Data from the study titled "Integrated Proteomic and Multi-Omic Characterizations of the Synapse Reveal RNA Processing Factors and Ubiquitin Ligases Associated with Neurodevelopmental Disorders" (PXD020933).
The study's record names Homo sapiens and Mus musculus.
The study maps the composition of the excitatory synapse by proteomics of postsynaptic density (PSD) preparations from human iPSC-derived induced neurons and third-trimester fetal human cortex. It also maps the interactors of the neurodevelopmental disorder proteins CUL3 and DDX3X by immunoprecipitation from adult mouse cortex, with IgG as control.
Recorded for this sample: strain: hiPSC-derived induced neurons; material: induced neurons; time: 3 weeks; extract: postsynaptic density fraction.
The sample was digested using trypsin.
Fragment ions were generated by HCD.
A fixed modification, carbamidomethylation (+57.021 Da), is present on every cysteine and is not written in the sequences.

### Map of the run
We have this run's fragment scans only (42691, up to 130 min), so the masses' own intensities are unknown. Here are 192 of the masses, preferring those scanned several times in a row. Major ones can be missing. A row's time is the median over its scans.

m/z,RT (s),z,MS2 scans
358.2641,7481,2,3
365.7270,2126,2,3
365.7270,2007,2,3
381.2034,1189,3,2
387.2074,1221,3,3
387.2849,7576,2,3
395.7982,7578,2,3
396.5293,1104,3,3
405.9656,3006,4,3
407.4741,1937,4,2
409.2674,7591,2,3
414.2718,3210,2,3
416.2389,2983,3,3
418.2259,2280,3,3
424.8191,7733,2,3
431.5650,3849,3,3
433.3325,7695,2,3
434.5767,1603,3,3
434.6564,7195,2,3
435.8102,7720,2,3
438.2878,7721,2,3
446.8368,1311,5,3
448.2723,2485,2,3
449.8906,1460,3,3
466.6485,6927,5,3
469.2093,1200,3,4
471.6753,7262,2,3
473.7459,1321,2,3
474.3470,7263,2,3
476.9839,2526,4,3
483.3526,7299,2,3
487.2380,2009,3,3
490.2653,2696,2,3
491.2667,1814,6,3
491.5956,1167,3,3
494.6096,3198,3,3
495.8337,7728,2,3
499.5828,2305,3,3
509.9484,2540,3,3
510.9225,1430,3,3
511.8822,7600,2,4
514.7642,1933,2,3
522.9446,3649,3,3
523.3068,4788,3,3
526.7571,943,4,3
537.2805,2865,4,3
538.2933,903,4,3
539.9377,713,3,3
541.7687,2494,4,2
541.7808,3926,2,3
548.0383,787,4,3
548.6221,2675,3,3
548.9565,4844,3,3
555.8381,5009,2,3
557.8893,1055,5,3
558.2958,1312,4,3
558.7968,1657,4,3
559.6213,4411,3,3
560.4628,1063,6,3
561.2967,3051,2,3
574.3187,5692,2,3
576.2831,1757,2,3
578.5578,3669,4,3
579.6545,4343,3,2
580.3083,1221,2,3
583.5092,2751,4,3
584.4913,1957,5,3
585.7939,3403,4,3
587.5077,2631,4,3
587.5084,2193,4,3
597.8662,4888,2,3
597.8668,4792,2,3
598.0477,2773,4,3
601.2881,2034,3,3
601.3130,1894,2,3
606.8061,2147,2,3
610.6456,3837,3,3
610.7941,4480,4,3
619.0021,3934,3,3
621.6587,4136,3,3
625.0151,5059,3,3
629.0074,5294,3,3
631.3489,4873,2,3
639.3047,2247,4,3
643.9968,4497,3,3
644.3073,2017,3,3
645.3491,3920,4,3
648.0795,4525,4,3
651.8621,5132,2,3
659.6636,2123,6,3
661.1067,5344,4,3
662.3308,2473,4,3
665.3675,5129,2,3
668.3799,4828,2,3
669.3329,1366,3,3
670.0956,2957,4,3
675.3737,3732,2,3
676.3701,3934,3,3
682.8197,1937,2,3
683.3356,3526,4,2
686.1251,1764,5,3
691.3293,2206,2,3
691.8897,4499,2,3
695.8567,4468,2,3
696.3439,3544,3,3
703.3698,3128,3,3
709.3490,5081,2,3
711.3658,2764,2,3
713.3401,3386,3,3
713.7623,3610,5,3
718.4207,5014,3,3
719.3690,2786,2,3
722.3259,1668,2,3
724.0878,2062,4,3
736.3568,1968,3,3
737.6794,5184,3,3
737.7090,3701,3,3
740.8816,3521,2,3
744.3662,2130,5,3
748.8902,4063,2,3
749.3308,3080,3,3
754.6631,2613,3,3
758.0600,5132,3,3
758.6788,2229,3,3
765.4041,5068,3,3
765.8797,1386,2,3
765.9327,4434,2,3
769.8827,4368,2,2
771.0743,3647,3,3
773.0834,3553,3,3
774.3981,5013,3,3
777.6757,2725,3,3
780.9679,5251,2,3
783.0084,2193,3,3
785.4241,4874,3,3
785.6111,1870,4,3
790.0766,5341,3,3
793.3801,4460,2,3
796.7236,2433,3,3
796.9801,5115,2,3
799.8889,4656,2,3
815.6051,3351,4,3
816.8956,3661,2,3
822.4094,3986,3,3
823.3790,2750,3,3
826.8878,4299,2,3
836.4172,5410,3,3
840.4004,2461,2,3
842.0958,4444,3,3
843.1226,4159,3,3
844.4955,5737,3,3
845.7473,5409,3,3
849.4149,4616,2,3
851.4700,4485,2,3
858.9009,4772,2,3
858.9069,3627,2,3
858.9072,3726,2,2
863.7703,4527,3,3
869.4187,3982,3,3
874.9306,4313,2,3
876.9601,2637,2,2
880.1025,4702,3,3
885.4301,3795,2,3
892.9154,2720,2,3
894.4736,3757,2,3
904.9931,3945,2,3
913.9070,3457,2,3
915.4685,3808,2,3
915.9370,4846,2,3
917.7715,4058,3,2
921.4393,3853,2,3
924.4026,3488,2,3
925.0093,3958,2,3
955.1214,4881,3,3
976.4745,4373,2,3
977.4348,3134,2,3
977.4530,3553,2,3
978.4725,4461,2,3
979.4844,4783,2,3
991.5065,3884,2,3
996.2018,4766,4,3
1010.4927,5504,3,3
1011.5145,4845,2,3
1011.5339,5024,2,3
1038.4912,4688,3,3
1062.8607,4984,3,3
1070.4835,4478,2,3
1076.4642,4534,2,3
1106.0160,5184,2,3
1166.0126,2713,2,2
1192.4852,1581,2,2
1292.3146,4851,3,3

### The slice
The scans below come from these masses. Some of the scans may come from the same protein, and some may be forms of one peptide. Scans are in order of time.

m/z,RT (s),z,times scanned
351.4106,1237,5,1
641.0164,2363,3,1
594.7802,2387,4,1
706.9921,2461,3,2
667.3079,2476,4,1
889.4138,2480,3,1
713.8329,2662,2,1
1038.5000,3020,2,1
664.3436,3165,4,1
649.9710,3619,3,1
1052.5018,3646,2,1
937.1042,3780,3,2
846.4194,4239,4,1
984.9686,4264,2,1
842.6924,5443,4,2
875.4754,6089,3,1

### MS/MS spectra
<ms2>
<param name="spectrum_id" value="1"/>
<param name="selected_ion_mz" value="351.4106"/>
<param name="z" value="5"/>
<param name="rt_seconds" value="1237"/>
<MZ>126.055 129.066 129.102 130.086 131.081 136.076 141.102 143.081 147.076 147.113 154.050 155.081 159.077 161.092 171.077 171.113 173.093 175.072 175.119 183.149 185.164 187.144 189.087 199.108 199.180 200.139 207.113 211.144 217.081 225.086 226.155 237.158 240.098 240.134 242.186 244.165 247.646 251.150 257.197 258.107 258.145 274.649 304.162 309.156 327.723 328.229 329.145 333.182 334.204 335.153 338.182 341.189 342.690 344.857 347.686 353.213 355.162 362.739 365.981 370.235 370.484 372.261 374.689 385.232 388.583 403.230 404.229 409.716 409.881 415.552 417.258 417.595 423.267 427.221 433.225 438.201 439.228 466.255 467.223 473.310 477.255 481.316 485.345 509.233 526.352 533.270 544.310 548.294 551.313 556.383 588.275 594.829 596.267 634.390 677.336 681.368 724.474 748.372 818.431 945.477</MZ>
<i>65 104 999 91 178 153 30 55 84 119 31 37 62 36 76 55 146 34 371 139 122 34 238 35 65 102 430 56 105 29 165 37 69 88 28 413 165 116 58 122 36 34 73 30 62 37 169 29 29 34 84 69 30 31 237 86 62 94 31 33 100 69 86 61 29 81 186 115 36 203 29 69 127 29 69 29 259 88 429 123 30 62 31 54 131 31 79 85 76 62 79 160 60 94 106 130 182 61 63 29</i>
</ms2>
Ion assignments:
- y1 +K, 147.113
- y2 +P, 244.165
- y3 +K, 372.261
- y4 +L, 485.345
- y5 +A, 556.383
- y7 +PA, 724.474
- y7 2+, 362.739
- y10 2+ +AKK, 526.352
- y12 2+ +SE, 634.390
- y12 3+, 423.267
- b2 +SS, 175.072
- y1-H2O, 129.102
- y1-NH3, 130.086
- y2-H2O, 226.155
- b3-H2O, 258.107
- b4-H2O, 355.162
- a2, 147.076
Best match: SSTPLSEAKKPAALKPK
Match confidence: 99%

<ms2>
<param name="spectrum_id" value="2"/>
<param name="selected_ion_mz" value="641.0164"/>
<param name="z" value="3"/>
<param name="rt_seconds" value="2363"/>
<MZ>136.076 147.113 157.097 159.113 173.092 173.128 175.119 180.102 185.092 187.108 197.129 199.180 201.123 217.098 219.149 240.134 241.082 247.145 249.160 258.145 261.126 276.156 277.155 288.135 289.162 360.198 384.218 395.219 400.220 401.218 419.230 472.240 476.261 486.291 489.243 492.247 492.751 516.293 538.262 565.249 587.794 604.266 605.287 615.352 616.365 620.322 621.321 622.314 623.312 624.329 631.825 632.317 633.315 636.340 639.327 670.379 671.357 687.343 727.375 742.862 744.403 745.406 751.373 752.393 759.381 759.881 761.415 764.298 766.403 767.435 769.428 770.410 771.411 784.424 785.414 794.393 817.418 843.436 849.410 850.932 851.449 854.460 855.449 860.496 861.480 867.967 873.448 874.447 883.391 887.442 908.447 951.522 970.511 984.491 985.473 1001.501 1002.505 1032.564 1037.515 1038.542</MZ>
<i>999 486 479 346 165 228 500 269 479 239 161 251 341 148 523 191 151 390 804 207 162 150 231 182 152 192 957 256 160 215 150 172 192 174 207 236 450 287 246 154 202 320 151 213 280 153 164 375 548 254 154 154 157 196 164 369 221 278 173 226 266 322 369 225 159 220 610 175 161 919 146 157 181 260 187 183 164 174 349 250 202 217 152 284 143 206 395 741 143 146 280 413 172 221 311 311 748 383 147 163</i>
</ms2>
Ion assignments:
- y1 +K, 147.113
- y2 +E, 276.156
- y4 +PL, 486.291
- y6 +PS, 670.379
- y7 +P, 767.435
- y7 2+, 384.218
- y8 +S, 854.460
- y9 +P, 951.522
- y9 2+, 476.261
- y10 +S, 1038.542
- y17 2+, 867.967
- b2 +VS, 187.108
- b8, 770.410
- b10 +LS, 970.511
- y2-H2O, 258.145
- b8-H2O, 752.393
- a2, 159.113
Best match: VSPSKSPSLSPSPPSPLEK
Match confidence: 99%

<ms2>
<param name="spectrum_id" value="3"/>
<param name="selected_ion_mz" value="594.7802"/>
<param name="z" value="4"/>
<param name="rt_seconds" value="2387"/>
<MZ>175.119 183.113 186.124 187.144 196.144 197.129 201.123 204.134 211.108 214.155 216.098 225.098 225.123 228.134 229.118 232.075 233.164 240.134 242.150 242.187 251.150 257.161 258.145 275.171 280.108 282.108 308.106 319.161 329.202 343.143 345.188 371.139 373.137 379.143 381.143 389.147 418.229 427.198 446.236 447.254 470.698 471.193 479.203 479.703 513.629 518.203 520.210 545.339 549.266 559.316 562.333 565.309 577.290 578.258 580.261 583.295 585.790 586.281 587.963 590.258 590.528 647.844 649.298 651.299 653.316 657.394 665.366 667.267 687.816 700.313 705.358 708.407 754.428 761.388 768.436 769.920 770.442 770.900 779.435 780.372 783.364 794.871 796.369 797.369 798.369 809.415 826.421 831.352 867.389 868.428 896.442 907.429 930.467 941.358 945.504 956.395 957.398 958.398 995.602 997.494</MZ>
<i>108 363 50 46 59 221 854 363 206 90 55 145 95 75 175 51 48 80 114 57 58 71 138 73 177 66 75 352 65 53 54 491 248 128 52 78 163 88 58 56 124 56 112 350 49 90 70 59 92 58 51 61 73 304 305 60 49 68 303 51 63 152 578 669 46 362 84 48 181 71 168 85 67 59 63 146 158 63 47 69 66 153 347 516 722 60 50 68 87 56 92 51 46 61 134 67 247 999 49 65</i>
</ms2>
Ion assignments:
- y4, 545.339
- y5 +Y, 708.407
- y6 +A, 779.435
- y10 2+, 583.295
- b2 +HS, 225.098
- b6, 667.267
- y2-H2O, 258.145
Best match: HSPTEDEESAKAEADAYIREK
Match confidence: 90%

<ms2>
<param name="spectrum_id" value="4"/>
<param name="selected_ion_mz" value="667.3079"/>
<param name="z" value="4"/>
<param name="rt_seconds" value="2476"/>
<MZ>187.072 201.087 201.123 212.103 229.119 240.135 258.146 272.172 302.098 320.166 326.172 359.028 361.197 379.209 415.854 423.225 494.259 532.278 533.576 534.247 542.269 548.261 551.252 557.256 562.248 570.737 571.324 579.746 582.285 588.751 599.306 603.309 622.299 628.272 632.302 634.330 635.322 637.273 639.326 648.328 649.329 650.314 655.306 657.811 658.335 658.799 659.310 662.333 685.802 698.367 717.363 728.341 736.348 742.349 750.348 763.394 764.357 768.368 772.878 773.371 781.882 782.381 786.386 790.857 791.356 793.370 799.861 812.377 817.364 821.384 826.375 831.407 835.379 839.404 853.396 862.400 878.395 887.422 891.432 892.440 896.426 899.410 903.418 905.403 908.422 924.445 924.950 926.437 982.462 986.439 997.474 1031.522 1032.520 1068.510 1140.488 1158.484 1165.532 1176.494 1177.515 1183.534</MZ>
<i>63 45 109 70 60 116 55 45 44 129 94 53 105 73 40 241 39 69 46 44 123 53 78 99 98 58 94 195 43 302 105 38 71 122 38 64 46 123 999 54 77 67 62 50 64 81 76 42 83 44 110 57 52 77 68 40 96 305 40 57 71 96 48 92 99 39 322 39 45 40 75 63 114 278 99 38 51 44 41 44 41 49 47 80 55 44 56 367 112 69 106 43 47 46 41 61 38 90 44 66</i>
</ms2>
Ion assignments:
- y3 +GFR, 379.209
- y4 +Y, 542.269
- y5 +P, 639.326
- y5 2+, 320.166
- y6 +E, 768.368
- y7 +A, 839.404
- y8 +S, 926.437
- y9 +A, 997.474
- y10 +A, 1068.510
- y11 +D, 1183.534
- y19 3+, 659.310
- b2 +EK, 258.146
- b11, 1176.494
- b11 2+, 588.751
- b12 2+ +P, 637.273
- b13 2+ +P, 685.802
- b14 2+ +I, 742.349
- b15 2+ +D, 799.861
- b15 3+, 533.576
- b16 2+ +A, 835.379
- b16 3+, 557.256
- y3-H2O, 361.197
- y5-NH3, 622.299
- y8-H2O, 908.422
- y11-H2O, 1165.532
- b2-H2O, 240.135
- b11-H2O, 1158.484
- b11-H2O 2+, 579.746
- b12-H2O 2+, 628.272
- b15-H2O 2+, 790.857
- b16-H2O 2+, 826.375
- b18-H2O 2+, 905.403
- internal DA, 187.072
- internal AE, 201.087
- internal ID-CO, 201.123
- internal ID, 229.119
- internal PID, 326.172
- internal PPID, 423.225
- internal PPIDA, 494.259
- b15-H2O 2+ 13C, 791.356
Best match: EKTATCHSSSSPPIDAASAEPYGFR
Match confidence: 99%

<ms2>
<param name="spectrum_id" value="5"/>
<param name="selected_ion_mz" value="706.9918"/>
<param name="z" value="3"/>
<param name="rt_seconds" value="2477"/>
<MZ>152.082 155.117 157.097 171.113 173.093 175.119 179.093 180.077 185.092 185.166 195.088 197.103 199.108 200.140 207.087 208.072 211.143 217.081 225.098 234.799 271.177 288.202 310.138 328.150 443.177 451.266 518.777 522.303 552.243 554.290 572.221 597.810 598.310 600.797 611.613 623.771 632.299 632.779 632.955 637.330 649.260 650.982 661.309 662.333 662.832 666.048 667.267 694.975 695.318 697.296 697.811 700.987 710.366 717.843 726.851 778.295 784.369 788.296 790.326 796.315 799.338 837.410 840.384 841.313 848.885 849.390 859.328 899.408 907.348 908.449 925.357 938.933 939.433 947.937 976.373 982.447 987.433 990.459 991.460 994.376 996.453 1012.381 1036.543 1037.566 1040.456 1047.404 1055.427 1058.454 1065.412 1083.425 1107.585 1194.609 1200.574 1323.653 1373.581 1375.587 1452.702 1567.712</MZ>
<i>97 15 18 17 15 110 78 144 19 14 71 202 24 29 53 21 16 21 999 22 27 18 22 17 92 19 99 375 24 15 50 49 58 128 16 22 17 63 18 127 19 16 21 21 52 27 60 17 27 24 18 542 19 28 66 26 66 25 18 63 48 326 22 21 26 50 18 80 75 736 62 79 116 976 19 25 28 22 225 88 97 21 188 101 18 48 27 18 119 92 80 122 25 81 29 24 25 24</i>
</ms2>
Compared with scan 3, the neutral mass is about 257.14 Da lighter. The peaks in common include scan 3's b2 and b6. Moved by the same mass: scan 3's y4 to 288.202 (y2 here), y5 to 451.266 (y3 here), y6 to 522.303 (y4 here).
Ion assignments:
- y1 +R, 175.119
- y2 +I, 288.202
- y3 +Y, 451.266
- y4 +A, 522.303
- y5 +D, 637.330
- y7 +EA, 837.410
- y8 +A, 908.449
- y9 +K, 1036.543
- y9 2+, 518.777
- y10 +A, 1107.585
- y10 2+, 554.290
- y11 +S, 1194.609
- y11 2+, 597.810
- y12 +E, 1323.653
- y12 2+, 662.333
- y13 +E, 1452.702
- y13 2+, 726.851
- y14 +D, 1567.712
- y14 2+, 784.369
- y15 2+ +E, 848.885
- y16 2+ +T, 899.408
- y17 2+ +P, 947.937
- y18 2+ +S, 991.460
- y18 3+, 661.309
- b2 +HS, 225.098
- b5 +PTE, 552.243
- b6 +D, 667.267
- b7 +E, 796.315
- b8 +E, 925.357
- b9 +S, 1012.381
- b10 +A, 1083.425
- b15 2+, 799.338
- y2-NH3, 271.177
- y13-H2O 2+, 717.843
- y15-NH3 2+, 840.384
- y17-H2O 2+, 938.933
- y17-NH3 2+, 939.433
- y18-H2O 2+, 982.447
- b2-H2O, 207.087
- b6-H2O, 649.260
- b7-H2O, 778.295
- b8-H2O, 907.348
- b9-H2O, 994.376
- b10-H2O, 1065.412
- b12-H2O 2+, 632.779
- b13-H2O 2+, 697.296
- b15-H2O 2+, 790.326
- a2, 197.103
- a10, 1055.427
- precursor-H2O 3+, 700.987
- internal SP-CO, 157.097
- internal PT-CO, 171.113
- internal SP, 185.092
- internal PT, 199.108
- internal AK, 200.140
- internal ES, 217.081
- internal PTE-H2O, 310.138
- internal PTE, 328.150
- internal PTED, 443.177
- internal PTEDE, 572.221
- y11 2+ 13C, 598.310
- y15 2+ 13C, 849.390
Best match: HSPTEDEESAKAEADAYIR
Match confidence: 99%

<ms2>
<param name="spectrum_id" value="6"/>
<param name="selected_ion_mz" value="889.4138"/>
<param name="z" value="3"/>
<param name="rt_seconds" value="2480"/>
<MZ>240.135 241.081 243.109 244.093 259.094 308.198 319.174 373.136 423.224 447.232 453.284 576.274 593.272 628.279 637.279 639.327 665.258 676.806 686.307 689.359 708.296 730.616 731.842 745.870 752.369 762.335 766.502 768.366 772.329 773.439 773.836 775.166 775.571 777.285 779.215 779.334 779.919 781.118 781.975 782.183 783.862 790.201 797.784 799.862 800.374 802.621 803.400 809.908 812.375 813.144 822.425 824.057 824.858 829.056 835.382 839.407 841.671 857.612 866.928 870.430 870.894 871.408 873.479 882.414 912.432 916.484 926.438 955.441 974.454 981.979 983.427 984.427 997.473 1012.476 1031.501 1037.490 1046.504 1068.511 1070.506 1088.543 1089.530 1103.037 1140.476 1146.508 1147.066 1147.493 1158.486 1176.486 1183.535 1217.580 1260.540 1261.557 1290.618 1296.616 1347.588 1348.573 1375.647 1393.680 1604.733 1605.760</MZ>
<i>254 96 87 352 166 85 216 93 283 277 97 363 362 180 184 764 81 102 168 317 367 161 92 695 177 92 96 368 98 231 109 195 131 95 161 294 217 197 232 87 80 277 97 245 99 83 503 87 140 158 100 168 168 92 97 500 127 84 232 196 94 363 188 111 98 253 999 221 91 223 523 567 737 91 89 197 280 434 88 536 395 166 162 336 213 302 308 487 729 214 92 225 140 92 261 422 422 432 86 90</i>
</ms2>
The same neutral mass as scan 4, at another charge and at about the same time. Recurring here: scan 4's b16 2+, y5, y6, y7, y8, y9, y10 and y11.
Ion assignments:
- y5, 639.327
- y6 +E, 768.366
- y7 +A, 839.407
- y8 +S, 926.438
- y9 +A, 997.473
- y10 +A, 1068.511
- y11 +D, 1183.535
- y12 +I, 1296.616
- y13 +P, 1393.680
- y14 2+ +P, 745.870
- b11, 1176.486
- b12 2+ +P, 637.279
- b15 2+ +PID, 799.862
- b16 2+ +A, 835.382
- b17 2+ +A, 870.894
- y13-H2O, 1375.647
- b2-H2O, 240.135
- b9-H2O, 984.427
- b11-H2O, 1158.486
- b12-H2O 2+, 628.279
- b13-H2O 2+, 676.806
- internal PPI, 308.198
- internal PPID, 423.224
Best match: EKTATCHSSSSPPIDAASAEPYGFR
Match confidence: 90%
Probable second peptide in the scan: GGEESLETEKTQGTEGDLNLEQGSR (3+), giving b3 244.093, y3 319.174, b4 373.136, y4 447.232, y5 576.274, y6 689.359, y7 803.400, y8 916.484, y11 1217.580

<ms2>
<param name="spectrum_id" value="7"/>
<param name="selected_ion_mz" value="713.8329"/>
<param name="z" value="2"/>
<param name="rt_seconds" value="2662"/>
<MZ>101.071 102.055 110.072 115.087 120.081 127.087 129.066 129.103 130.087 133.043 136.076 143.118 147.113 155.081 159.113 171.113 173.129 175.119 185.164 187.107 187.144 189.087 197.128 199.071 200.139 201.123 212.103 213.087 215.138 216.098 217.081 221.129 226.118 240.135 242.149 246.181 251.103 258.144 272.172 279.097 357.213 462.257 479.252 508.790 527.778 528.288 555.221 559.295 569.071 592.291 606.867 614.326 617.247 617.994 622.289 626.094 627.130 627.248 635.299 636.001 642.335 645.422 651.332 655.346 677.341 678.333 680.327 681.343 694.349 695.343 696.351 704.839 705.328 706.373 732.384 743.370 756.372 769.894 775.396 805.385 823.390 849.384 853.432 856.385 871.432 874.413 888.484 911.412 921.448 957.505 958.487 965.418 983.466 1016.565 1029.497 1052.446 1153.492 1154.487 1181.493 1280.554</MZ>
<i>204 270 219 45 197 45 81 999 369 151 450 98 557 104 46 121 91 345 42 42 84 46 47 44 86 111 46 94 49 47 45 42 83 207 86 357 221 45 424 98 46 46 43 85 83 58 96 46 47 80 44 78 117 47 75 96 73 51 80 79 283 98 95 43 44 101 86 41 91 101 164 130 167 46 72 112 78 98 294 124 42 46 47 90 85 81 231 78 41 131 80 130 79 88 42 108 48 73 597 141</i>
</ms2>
Ion assignments:
- y1 +K, 147.113
- y2 +V, 246.181
- y4 +SE, 462.257
- y5 +C, 622.289
- y7 +AY, 856.385
- b7, 805.385
- b8 +C, 965.418
- b9 +S, 1052.446
- b10 +E, 1181.493
- b11 +V, 1280.554
- y1-H2O, 129.103
- y1-NH3, 130.087
- y3-H2O, 357.213
- a10, 1153.492
- precursor-H2O 2+, 704.839
- precursor-NH3 2+, 705.328
- imm(E), 102.055
- imm(C(cam)), 133.043
- imm(Y), 136.076
Best match: [Formyl]-SALRDAYCSEVK
Match confidence: 50%
Not ruled out: S[Formyl]ALRDAYCSEVK (20%); another sequence or form (30%)

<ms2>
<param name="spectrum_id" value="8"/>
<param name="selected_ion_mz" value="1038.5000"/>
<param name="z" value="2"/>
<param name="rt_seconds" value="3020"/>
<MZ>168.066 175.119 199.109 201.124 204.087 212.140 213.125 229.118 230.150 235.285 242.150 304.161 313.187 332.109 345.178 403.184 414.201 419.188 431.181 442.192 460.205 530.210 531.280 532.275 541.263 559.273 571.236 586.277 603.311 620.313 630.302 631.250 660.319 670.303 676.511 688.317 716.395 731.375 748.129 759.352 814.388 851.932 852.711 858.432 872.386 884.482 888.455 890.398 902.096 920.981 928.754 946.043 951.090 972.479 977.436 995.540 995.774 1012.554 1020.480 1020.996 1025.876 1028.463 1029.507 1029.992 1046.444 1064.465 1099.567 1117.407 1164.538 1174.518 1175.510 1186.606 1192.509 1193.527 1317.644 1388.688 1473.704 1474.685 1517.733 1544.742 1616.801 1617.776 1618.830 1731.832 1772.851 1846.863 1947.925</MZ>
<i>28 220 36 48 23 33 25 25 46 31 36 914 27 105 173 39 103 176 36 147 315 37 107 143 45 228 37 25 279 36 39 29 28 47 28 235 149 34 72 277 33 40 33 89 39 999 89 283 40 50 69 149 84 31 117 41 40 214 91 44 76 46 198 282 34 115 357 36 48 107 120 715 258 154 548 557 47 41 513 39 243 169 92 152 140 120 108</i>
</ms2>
Ion assignments:
- y1 +R, 175.119
- y2 +E, 304.161
- y3 +D, 419.188
- y4 +L, 532.275
- y5 +A, 603.311
- y6 +L, 716.395
- y8 +PA, 884.482
- y9 +Q, 1012.554
- y10 +S, 1099.567
- y11 +S, 1186.606
- y12 +M, 1317.644
- y13 +A, 1388.688
- y14 +E, 1517.733
- y15 +V, 1616.801
- y16 +D, 1731.832
- y17 +D, 1846.863
- y18 +T, 1947.925
- b2 +KT, 230.150
- b3 +D, 345.178
- b4 +D, 460.205
- b5 +V, 559.273
- b6 +E, 688.317
- b7 +A, 759.352
- b8 +M, 890.398
- b9 +S, 977.436
- b10 +S, 1064.465
- b11 +Q, 1192.509
- b14 +PAL, 1473.704
- b15 +A, 1544.742
- b17 +LD, 1772.851
- y5-NH3, 586.277
- b2-H2O, 212.140
- b2-NH3, 213.125
- b4-H2O, 442.192
- b5-H2O, 541.263
- b6-H2O, 670.303
- b8-H2O, 872.386
- b10-H2O, 1046.444
- b11-H2O, 1174.518
- b11-NH3, 1175.510
- a5, 531.280
- a6, 660.319
- precursor-H2O 2+, 1029.507
- precursor-NH3 2+, 1029.992
- internal VE-CO, 201.124
- internal VE, 229.118
- internal TDD, 332.109
- internal TDDV, 431.181
Best match: KTDDVEAMSSQPALALDER
Match confidence: 99%

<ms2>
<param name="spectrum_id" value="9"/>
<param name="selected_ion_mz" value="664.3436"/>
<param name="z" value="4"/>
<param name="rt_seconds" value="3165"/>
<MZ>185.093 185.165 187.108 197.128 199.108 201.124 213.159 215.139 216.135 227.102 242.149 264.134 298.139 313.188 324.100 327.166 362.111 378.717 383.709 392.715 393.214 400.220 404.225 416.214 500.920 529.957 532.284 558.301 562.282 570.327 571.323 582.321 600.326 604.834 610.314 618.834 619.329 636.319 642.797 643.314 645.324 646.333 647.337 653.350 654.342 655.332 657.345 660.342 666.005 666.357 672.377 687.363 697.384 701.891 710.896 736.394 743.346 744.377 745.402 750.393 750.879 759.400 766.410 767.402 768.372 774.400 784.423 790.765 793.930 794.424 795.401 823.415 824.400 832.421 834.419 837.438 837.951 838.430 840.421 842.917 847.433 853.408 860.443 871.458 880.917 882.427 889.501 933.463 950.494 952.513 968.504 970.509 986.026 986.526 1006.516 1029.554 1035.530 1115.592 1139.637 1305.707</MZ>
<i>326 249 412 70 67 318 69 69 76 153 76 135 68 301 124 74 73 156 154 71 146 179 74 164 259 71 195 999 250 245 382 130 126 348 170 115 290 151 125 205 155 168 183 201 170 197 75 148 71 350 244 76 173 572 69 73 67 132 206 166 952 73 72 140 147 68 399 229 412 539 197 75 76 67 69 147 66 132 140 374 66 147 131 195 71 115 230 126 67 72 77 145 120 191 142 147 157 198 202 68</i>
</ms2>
Against scan 2, this peptide measures about 733.32 Da heavier. Shared peaks include that scan's b2 and b10. Shifted by that mass, divided by the ion's charge: that scan's y7 2+ to 750.879 (y13 2+ here), y9 2+ to 842.917 (y15 2+ here).
Ion assignments:
- y5, 571.323
- y6 +T, 672.377
- y10, 1139.637
- y10 2+, 570.327
- y13 2+ +PPS[Phospho], 750.879
- y13 3+, 500.920
- y15 2+ +PS, 842.917
- y15 3+, 562.282
- y23 3+, 823.415
- b2 +VS, 187.108
- b10, 970.509
- y6-NH3, 655.332
- y11-H3PO4 2+, 604.834
- y12-H3PO4, 1305.707
- y12-H3PO4 2+, 653.350
- y13-H3PO4 2+, 701.891
- y14-H3PO4 2+, 745.402
- y15-H3PO4 2+, 793.930
- y15-NH3 2+, 834.419
- y16-H3PO4 2+, 837.438
- y19-H3PO4 2+, 986.026
- y20-H3PO4 2+, 1029.554
- b7-NH3, 666.357
- b10-H2O, 952.513
- internal PSK, 313.188
- internal PPS[Phospho], 362.111
- internal SPSK, 400.220
- y15-H3PO4 2+ 13C, 794.424
- y19-H3PO4 2+ 13C, 986.526
Best match: VSPSKSPSLSPSPPS[Phospho]PLEKTPLGER
Match confidence: 98%

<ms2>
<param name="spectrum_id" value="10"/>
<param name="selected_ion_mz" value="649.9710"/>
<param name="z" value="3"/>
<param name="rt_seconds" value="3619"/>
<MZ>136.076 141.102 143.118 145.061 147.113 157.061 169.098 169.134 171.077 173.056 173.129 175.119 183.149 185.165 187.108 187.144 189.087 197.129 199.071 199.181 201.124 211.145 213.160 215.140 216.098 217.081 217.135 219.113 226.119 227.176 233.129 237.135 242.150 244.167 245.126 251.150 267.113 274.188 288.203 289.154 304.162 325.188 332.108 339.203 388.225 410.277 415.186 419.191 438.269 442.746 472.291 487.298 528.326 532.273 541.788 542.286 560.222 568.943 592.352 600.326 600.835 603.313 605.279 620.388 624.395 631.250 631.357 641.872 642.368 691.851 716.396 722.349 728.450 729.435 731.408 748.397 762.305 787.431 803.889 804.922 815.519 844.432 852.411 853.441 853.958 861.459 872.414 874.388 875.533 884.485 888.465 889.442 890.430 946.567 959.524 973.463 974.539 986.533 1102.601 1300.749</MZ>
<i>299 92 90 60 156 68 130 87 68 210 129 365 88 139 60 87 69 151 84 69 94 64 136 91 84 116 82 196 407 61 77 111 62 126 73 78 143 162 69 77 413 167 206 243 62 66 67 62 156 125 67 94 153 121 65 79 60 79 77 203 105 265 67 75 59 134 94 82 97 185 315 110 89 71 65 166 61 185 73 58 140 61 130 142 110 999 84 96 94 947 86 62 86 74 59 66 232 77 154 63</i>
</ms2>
Compared with scan 8, the neutral mass is about 128.09 Da lighter. Shared peaks include scan 8's y1, y2, y3, y4, y5, y6 and y8. Shifted by that mass: scan 8's b3 to 217.081 (b2 here), b4 to 332.108 (b3 here), b6 to 560.222 (b5 here), b7 to 631.250 (b6 here), b8 to 762.305 (b7 here).
Ion assignments:
- y1 +R, 175.119
- y2 +E, 304.162
- y3 +D, 419.191
- y4 +L, 532.273
- y5 +A, 603.313
- y6 +L, 716.396
- y7 +A, 787.431
- y8 +P, 884.485
- y8 2+, 442.746
- b2 +TD, 217.081
- b3 +D, 332.108
- b5 +VE, 560.222
- b6 +A, 631.250
- b7 +M, 762.305
- b2-H2O, 199.071
- a2, 189.087
- internal DVEA, 415.186
Best match: TDDVEAMSSQPALALDER
Match confidence: 99%

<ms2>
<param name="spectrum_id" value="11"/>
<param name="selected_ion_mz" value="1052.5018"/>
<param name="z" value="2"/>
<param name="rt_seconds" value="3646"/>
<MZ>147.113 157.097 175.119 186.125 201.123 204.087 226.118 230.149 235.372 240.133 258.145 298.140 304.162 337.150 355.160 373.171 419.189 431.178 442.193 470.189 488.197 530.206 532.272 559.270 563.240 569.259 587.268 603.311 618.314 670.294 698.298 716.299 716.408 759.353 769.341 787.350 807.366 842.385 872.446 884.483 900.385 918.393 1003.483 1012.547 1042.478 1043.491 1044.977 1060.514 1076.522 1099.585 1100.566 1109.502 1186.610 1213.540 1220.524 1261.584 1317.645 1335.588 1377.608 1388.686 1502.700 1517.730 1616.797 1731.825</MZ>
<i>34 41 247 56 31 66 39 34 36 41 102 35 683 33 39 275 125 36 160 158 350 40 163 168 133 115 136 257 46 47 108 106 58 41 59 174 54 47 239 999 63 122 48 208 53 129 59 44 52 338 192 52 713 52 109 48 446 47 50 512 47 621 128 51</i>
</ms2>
Against scan 8, this peptide measures about 28.00 Da heavier. Recurring here: scan 8's y9, y10, y11, y12, y13, y14, y15 and y16. Moved by the same mass: scan 8's b3 to 373.171, b4 to 488.197, b5 to 587.268, b7 to 787.350, b8 to 918.393.
Ion assignments:
- y1 +R, 175.119
- y2 +E, 304.162
- y3 +D, 419.189
- y4 +L, 532.272
- y5 +A, 603.311
- y8 +PAL, 884.483
- y9 +Q, 1012.547
- y10 +S, 1099.585
- y11 +S, 1186.610
- y12 +M, 1317.645
- y13 +A, 1388.686
- y14 +E, 1517.730
- y15 +V, 1616.797
- y16 +D, 1731.825
- b2 +K[Formyl]T, 258.145
- b3 +D, 373.171
- b4 +D, 488.197
- b5 +V, 587.268
- b7 +EA, 787.350
- b8 +M, 918.393
- b11 +SSQ, 1220.524
- b2-H2O, 240.133
- b3-H2O, 355.160
- b4-H2O, 470.189
- b5-H2O, 569.259
- b6-H2O, 698.298
- b7-H2O, 769.341
- b8-H2O, 900.385
- a2, 230.149
- a5, 559.270
- a7, 759.353
- precursor-H2O 2+, 1043.491
- internal QP, 226.118
- internal TDDV, 431.178
Best match: K[Formyl]TDDVEAMSSQPALALDER
Match confidence: 55%
Not ruled out: [Formyl]-KTDDVEAMSSQPALALDER (35%)

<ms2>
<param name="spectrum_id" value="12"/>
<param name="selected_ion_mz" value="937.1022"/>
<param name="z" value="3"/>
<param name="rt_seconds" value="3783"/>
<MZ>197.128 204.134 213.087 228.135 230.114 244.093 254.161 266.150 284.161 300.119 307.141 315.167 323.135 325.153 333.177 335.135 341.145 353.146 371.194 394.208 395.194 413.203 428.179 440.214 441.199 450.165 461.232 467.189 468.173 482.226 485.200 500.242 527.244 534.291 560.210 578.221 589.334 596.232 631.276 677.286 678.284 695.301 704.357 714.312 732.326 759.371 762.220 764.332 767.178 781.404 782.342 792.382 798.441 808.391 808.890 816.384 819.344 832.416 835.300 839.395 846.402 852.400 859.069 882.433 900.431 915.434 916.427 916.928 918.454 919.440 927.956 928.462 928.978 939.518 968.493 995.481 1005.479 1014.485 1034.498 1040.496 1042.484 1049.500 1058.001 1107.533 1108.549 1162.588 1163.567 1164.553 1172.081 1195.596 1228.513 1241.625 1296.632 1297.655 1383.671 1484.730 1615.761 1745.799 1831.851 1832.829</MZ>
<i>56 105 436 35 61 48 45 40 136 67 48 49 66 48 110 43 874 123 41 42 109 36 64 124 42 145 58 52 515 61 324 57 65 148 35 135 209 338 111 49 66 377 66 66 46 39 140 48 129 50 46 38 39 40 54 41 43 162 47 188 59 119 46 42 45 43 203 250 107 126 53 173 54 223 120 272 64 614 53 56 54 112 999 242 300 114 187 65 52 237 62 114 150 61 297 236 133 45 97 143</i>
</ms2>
Ion assignments:
- y2 +GK, 204.134
- y3 +E, 333.177
- y4 +Q, 461.232
- y5 +K, 589.334
- y6 +D, 704.357
- y7 +Q, 832.416
- y8 +Y, 995.481
- y9 +L, 1108.549
- y10 +S, 1195.596
- y11 +T, 1296.632
- y12 +S, 1383.671
- y13 +T, 1484.730
- y14 +M, 1615.761
- y14 2+, 808.391
- y16 +SE, 1831.851
- y16 2+, 916.427
- y18 2+ +PV, 1014.485
- y19 2+ +S, 1058.001
- y20 2+ +V, 1107.533
- b4, 353.146
- b5 +D, 468.173
- b6 +Q, 596.232
- b7 +V, 695.301
- b8 +S, 782.342
- y3-H2O, 315.167
- y18-H2O 2+, 1005.479
- y19-NH3 2+, 1049.500
- b4-H2O, 335.135
- b5-H2O, 450.165
- b6-H2O, 578.221
- b7-H2O, 677.286
- b7-NH3, 678.284
- b8-H2O, 764.332
- a4, 325.153
- internal PV, 197.128
- internal PD, 213.087
- internal QV, 228.135
- internal DQ, 244.093
- internal VSP-H2O, 266.150
- internal VSP, 284.161
- internal SPD, 300.119
- internal PDQ, 341.145
- internal SPVS, 371.194
- internal PVSE, 413.203
- internal SPDQ, 428.179
- internal PDQV, 440.214
- internal PDQVS, 527.244
- y14 2+ 13C, 808.890
- y16 2+ 13C, 916.928
Best match: [Gln->pyro-Glu]-QGSPDQVSPVSEMTSTSLYQDKQEGK
Match confidence: 99%

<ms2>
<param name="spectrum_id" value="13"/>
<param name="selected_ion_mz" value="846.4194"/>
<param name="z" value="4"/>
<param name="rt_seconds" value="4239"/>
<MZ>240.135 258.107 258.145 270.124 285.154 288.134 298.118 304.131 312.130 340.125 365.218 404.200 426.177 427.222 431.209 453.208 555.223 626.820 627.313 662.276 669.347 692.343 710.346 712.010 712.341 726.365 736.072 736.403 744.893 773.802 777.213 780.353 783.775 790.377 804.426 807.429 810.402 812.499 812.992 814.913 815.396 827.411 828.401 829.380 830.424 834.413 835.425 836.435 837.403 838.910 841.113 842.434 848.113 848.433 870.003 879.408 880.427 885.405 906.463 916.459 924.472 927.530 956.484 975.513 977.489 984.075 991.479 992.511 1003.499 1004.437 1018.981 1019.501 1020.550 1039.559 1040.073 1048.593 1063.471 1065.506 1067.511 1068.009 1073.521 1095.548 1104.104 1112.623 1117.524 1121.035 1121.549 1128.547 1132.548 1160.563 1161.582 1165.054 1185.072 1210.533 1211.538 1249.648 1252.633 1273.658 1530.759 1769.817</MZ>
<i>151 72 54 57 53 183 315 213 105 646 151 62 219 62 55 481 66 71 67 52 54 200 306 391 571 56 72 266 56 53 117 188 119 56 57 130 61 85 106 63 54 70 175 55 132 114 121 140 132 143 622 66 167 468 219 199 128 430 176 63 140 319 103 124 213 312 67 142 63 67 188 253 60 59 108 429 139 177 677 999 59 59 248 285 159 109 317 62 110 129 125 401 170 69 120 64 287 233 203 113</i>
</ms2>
Ion assignments:
- y5, 662.276
- y6 +K, 790.377
- y7 2+ +A, 431.209
- y9 +SD, 1063.471
- y10 +F, 1210.533
- y15, 1769.817
- y15 2+, 885.405
- y18 2+ +PAV, 1018.981
- y19 2+ +P, 1067.511
- y19 3+, 712.010
- y22 2+ +IEK, 1252.633
- y22 3+, 835.425
- y26 3+, 977.489
- b3 +S[Formyl]SH, 340.125
- b4 +L, 453.208
- b7 +PTE, 780.353
- b8 +V, 879.408
- b9 +I, 992.511
- b10 +E, 1121.549
- b11 +K, 1249.648
- b15 2+, 807.429
- a3, 312.130
- internal PPAV, 365.218
- internal PTEV, 427.222
- internal PTEVIE, 669.347
- y19 3+ 13C, 712.341
- y19 2+ 13C, 1068.009
Best match: S[Formyl]SHLPTEVIEKPPAVPVSFEFSDAKDENER
Match confidence: 15%
Not ruled out: SS[Formyl]HLPTEVIEKPPAVPVSFEFSDAKDENER (15%); [Formyl]-SSHLPTEVIEKPPAVPVSFEFSDAKDENER (5%); another sequence or form (65%)

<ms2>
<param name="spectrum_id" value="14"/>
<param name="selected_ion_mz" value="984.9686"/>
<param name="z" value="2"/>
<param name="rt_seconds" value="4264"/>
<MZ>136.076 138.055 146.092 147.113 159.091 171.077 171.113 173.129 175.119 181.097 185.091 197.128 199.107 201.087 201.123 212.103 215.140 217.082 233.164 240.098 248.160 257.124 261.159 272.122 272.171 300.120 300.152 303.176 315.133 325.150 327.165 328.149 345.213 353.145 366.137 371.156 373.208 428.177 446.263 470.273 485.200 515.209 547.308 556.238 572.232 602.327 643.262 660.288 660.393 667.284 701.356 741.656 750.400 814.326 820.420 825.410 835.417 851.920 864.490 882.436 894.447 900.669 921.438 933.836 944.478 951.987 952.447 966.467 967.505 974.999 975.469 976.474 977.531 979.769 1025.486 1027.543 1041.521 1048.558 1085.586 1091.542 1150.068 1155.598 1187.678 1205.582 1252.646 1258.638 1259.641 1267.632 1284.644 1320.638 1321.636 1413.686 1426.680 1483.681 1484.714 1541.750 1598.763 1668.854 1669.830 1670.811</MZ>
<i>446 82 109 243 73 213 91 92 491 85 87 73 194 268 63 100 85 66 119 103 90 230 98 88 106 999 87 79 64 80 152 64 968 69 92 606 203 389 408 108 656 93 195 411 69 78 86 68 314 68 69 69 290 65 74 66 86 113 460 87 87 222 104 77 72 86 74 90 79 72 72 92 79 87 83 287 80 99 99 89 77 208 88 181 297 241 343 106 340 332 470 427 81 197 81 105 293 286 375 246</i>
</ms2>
Ion assignments:
- y1 +K, 147.113
- y2 +T, 248.160
- y3 +P, 345.213
- y4 +T, 446.263
- y5 +T, 547.308
- y6 +L, 660.393
- y8 +GF, 864.490
- y9 +Y, 1027.543
- y10 +Q, 1155.598
- y11 +E, 1284.644
- y12 +E, 1413.686
- y13 +A, 1484.714
- y14 +G, 1541.750
- y15 +G, 1598.763
- y16 +A, 1669.830
- y16 2+, 835.417
- b2 +[Formyl]-AA, 171.077
- b3 +E, 300.120
- b4 +A, 371.156
- b5 +G, 428.177
- b6 +G, 485.200
- b7 +A, 556.238
- b9 +EE, 814.326
- y11-NH3, 1267.632
- b4-H2O, 353.145
- a3, 272.122
- internal TP-CO, 171.113
- internal TP-H2O, 181.097
- internal LT-H2O, 197.128
- internal TP, 199.107
- internal AE, 201.087
- internal LT, 215.140
- internal FL-CO, 233.164
- internal AGGA, 257.124
- internal FL, 261.159
- internal EAGG, 315.133
- imm(Y), 136.076
Best match: [Formyl]-AAEAGGAEEQYGFLTTPTK
Match confidence: 90%

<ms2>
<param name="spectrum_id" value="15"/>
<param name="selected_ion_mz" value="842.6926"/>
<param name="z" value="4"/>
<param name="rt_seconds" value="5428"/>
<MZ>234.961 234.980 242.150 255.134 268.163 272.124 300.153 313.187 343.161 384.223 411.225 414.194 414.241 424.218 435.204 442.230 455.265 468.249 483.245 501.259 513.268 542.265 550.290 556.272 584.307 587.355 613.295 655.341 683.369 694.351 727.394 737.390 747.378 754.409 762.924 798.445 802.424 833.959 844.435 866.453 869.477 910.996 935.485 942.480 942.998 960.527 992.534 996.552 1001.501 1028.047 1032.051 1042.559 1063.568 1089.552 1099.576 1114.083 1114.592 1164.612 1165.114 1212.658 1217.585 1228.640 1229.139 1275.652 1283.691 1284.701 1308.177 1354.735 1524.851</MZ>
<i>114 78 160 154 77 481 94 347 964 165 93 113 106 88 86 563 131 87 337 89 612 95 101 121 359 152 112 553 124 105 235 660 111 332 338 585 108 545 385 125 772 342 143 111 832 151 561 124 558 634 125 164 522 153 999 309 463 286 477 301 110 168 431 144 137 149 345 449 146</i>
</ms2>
Ion assignments:
- y9, 1042.559
- y10 +G, 1099.576
- y10 2+, 550.290
- y11 +I, 1212.658
- y12 +A, 1283.691
- y13 +A, 1354.735
- y15 +GI, 1524.851
- y15 2+, 762.924
- y16 2+ +A, 798.445
- y17 2+ +A, 833.959
- y18 2+ +A, 869.477
- y19 2+ +M[Oxidation], 942.998
- y20 2+ +V, 992.534
- y21 2+ +A, 1028.047
- y22 2+ +A, 1063.568
- y23 2+ +T, 1114.083
- y24 2+ +T, 1164.612
- y26 2+ +GA, 1228.640
- b3 +AAE, 272.124
- b4 +A, 343.161
- b5 +V, 442.230
- b6 +A, 513.268
- b7 +A, 584.307
- b8 +A, 655.341
- b9 +V, 754.409
- y19-CH4SO 2+, 910.996
- y20-CH4SO 2+, 960.527
- b5-H2O, 424.218
- internal AVA, 242.150
- internal EAV, 300.153
- internal AVAA, 313.187
- y23 2+ 13C, 1114.592
- y24 2+ 13C, 1165.114
- y26 2+ 13C, 1229.139
- y12 13C, 1284.701
Best match: AAEAVAAAVGTGATTAAVM[Oxidation]AAAGIAAIGPAKELEAER
Match confidence: 99%

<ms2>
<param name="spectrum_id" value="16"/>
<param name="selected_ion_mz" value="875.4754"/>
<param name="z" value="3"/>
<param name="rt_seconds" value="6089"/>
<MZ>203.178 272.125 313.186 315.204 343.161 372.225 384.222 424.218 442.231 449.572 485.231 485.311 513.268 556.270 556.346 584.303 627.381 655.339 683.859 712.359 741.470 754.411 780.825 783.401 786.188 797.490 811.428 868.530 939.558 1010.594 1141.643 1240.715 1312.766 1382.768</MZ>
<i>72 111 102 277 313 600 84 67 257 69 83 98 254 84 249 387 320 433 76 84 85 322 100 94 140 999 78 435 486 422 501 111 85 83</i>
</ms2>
Compared with scan 15, this peptide measures about 743.34 Da lighter. Recurring here: that scan's b3, b4, b5, b6, b7, b8 and b9.
Ion assignments:
- y3 +PAK, 315.204
- y4 +G, 372.225
- y5 +I, 485.311
- y6 +A, 556.346
- y7 +A, 627.381
- y9 +GI, 797.490
- y10 +A, 868.530
- y11 +A, 939.558
- y12 +A, 1010.594
- y13 +M, 1141.643
- y14 +V, 1240.715
- y16 +AA, 1382.768
- b3 +AAE, 272.125
- b4 +A, 343.161
- b5 +V, 442.231
- b6 +A, 513.268
- b7 +A, 584.303
- b8 +A, 655.339
- b9 +V, 754.411
- b10 +G, 811.428
- b5-H2O, 424.218
- internal AVAA, 313.186
Best match: AAEAVAAAVGTGATTAAVMAAAGIAAIGPAK
Match confidence: 99%

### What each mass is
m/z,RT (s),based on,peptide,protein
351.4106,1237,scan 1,SSTPLSEAKKPAALKPK,MAP1B
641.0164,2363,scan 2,VSPSKSPSLSPSPPSPLEK,MAP1B
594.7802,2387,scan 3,HSPTEDEESAKAEADAYIREK,MAP1B
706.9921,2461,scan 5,HSPTEDEESAKAEADAYIR,MAP1B
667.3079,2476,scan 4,EKTATCHSSSSPPIDAASAEPYGFR,MAP1B
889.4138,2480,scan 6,EKTATCHSSSSPPIDAASAEPYGFR,MAP1B
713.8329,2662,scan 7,[Formyl]-SALRDAYCSEVK (uncertain),"MAP1B, if the peptide is right"
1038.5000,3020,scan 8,KTDDVEAMSSQPALALDER,MAP1B
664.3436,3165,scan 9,VSPSKSPSLSPSPPS[Phospho]PLEKTPLGER,MAP1B
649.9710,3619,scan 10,TDDVEAMSSQPALALDER,MAP1B
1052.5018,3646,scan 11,K[Formyl]TDDVEAMSSQPALALDER (site uncertain),MAP1B
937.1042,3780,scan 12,[Gln->pyro-Glu]-QGSPDQVSPVSEMTSTSLYQDKQEGK,MAP1B
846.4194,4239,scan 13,S[Formyl]SHLPTEVIEKPPAVPVSFEFSDAKDENER (only a guess),"MAP1B, if the peptide is right"
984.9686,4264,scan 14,[Formyl]-AAEAGGAEEQYGFLTTPTK,MAP1B
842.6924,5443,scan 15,AAEAVAAAVGTGATTAAVM[Oxidation]AAAGIAAIGPAKELEAER,MAP1B
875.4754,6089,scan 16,AAEAVAAAVGTGATTAAVMAAAGIAAIGPAK,MAP1B

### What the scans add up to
- Scans 1, 2, 3, 4, 5, 6, 8, 9, 10, 11, 12, 14, 15 and 16: 12 peptides of Microtubule-associated protein 1B (MAP1B, P46821). These scans cover residues 742-758, 791-827, 969-989, 1052-1070, 1251-1275, 1436-1461, 1477-1495 and 1809-1833 of its 2468 residues. Scans 7 and 13 may belong here too.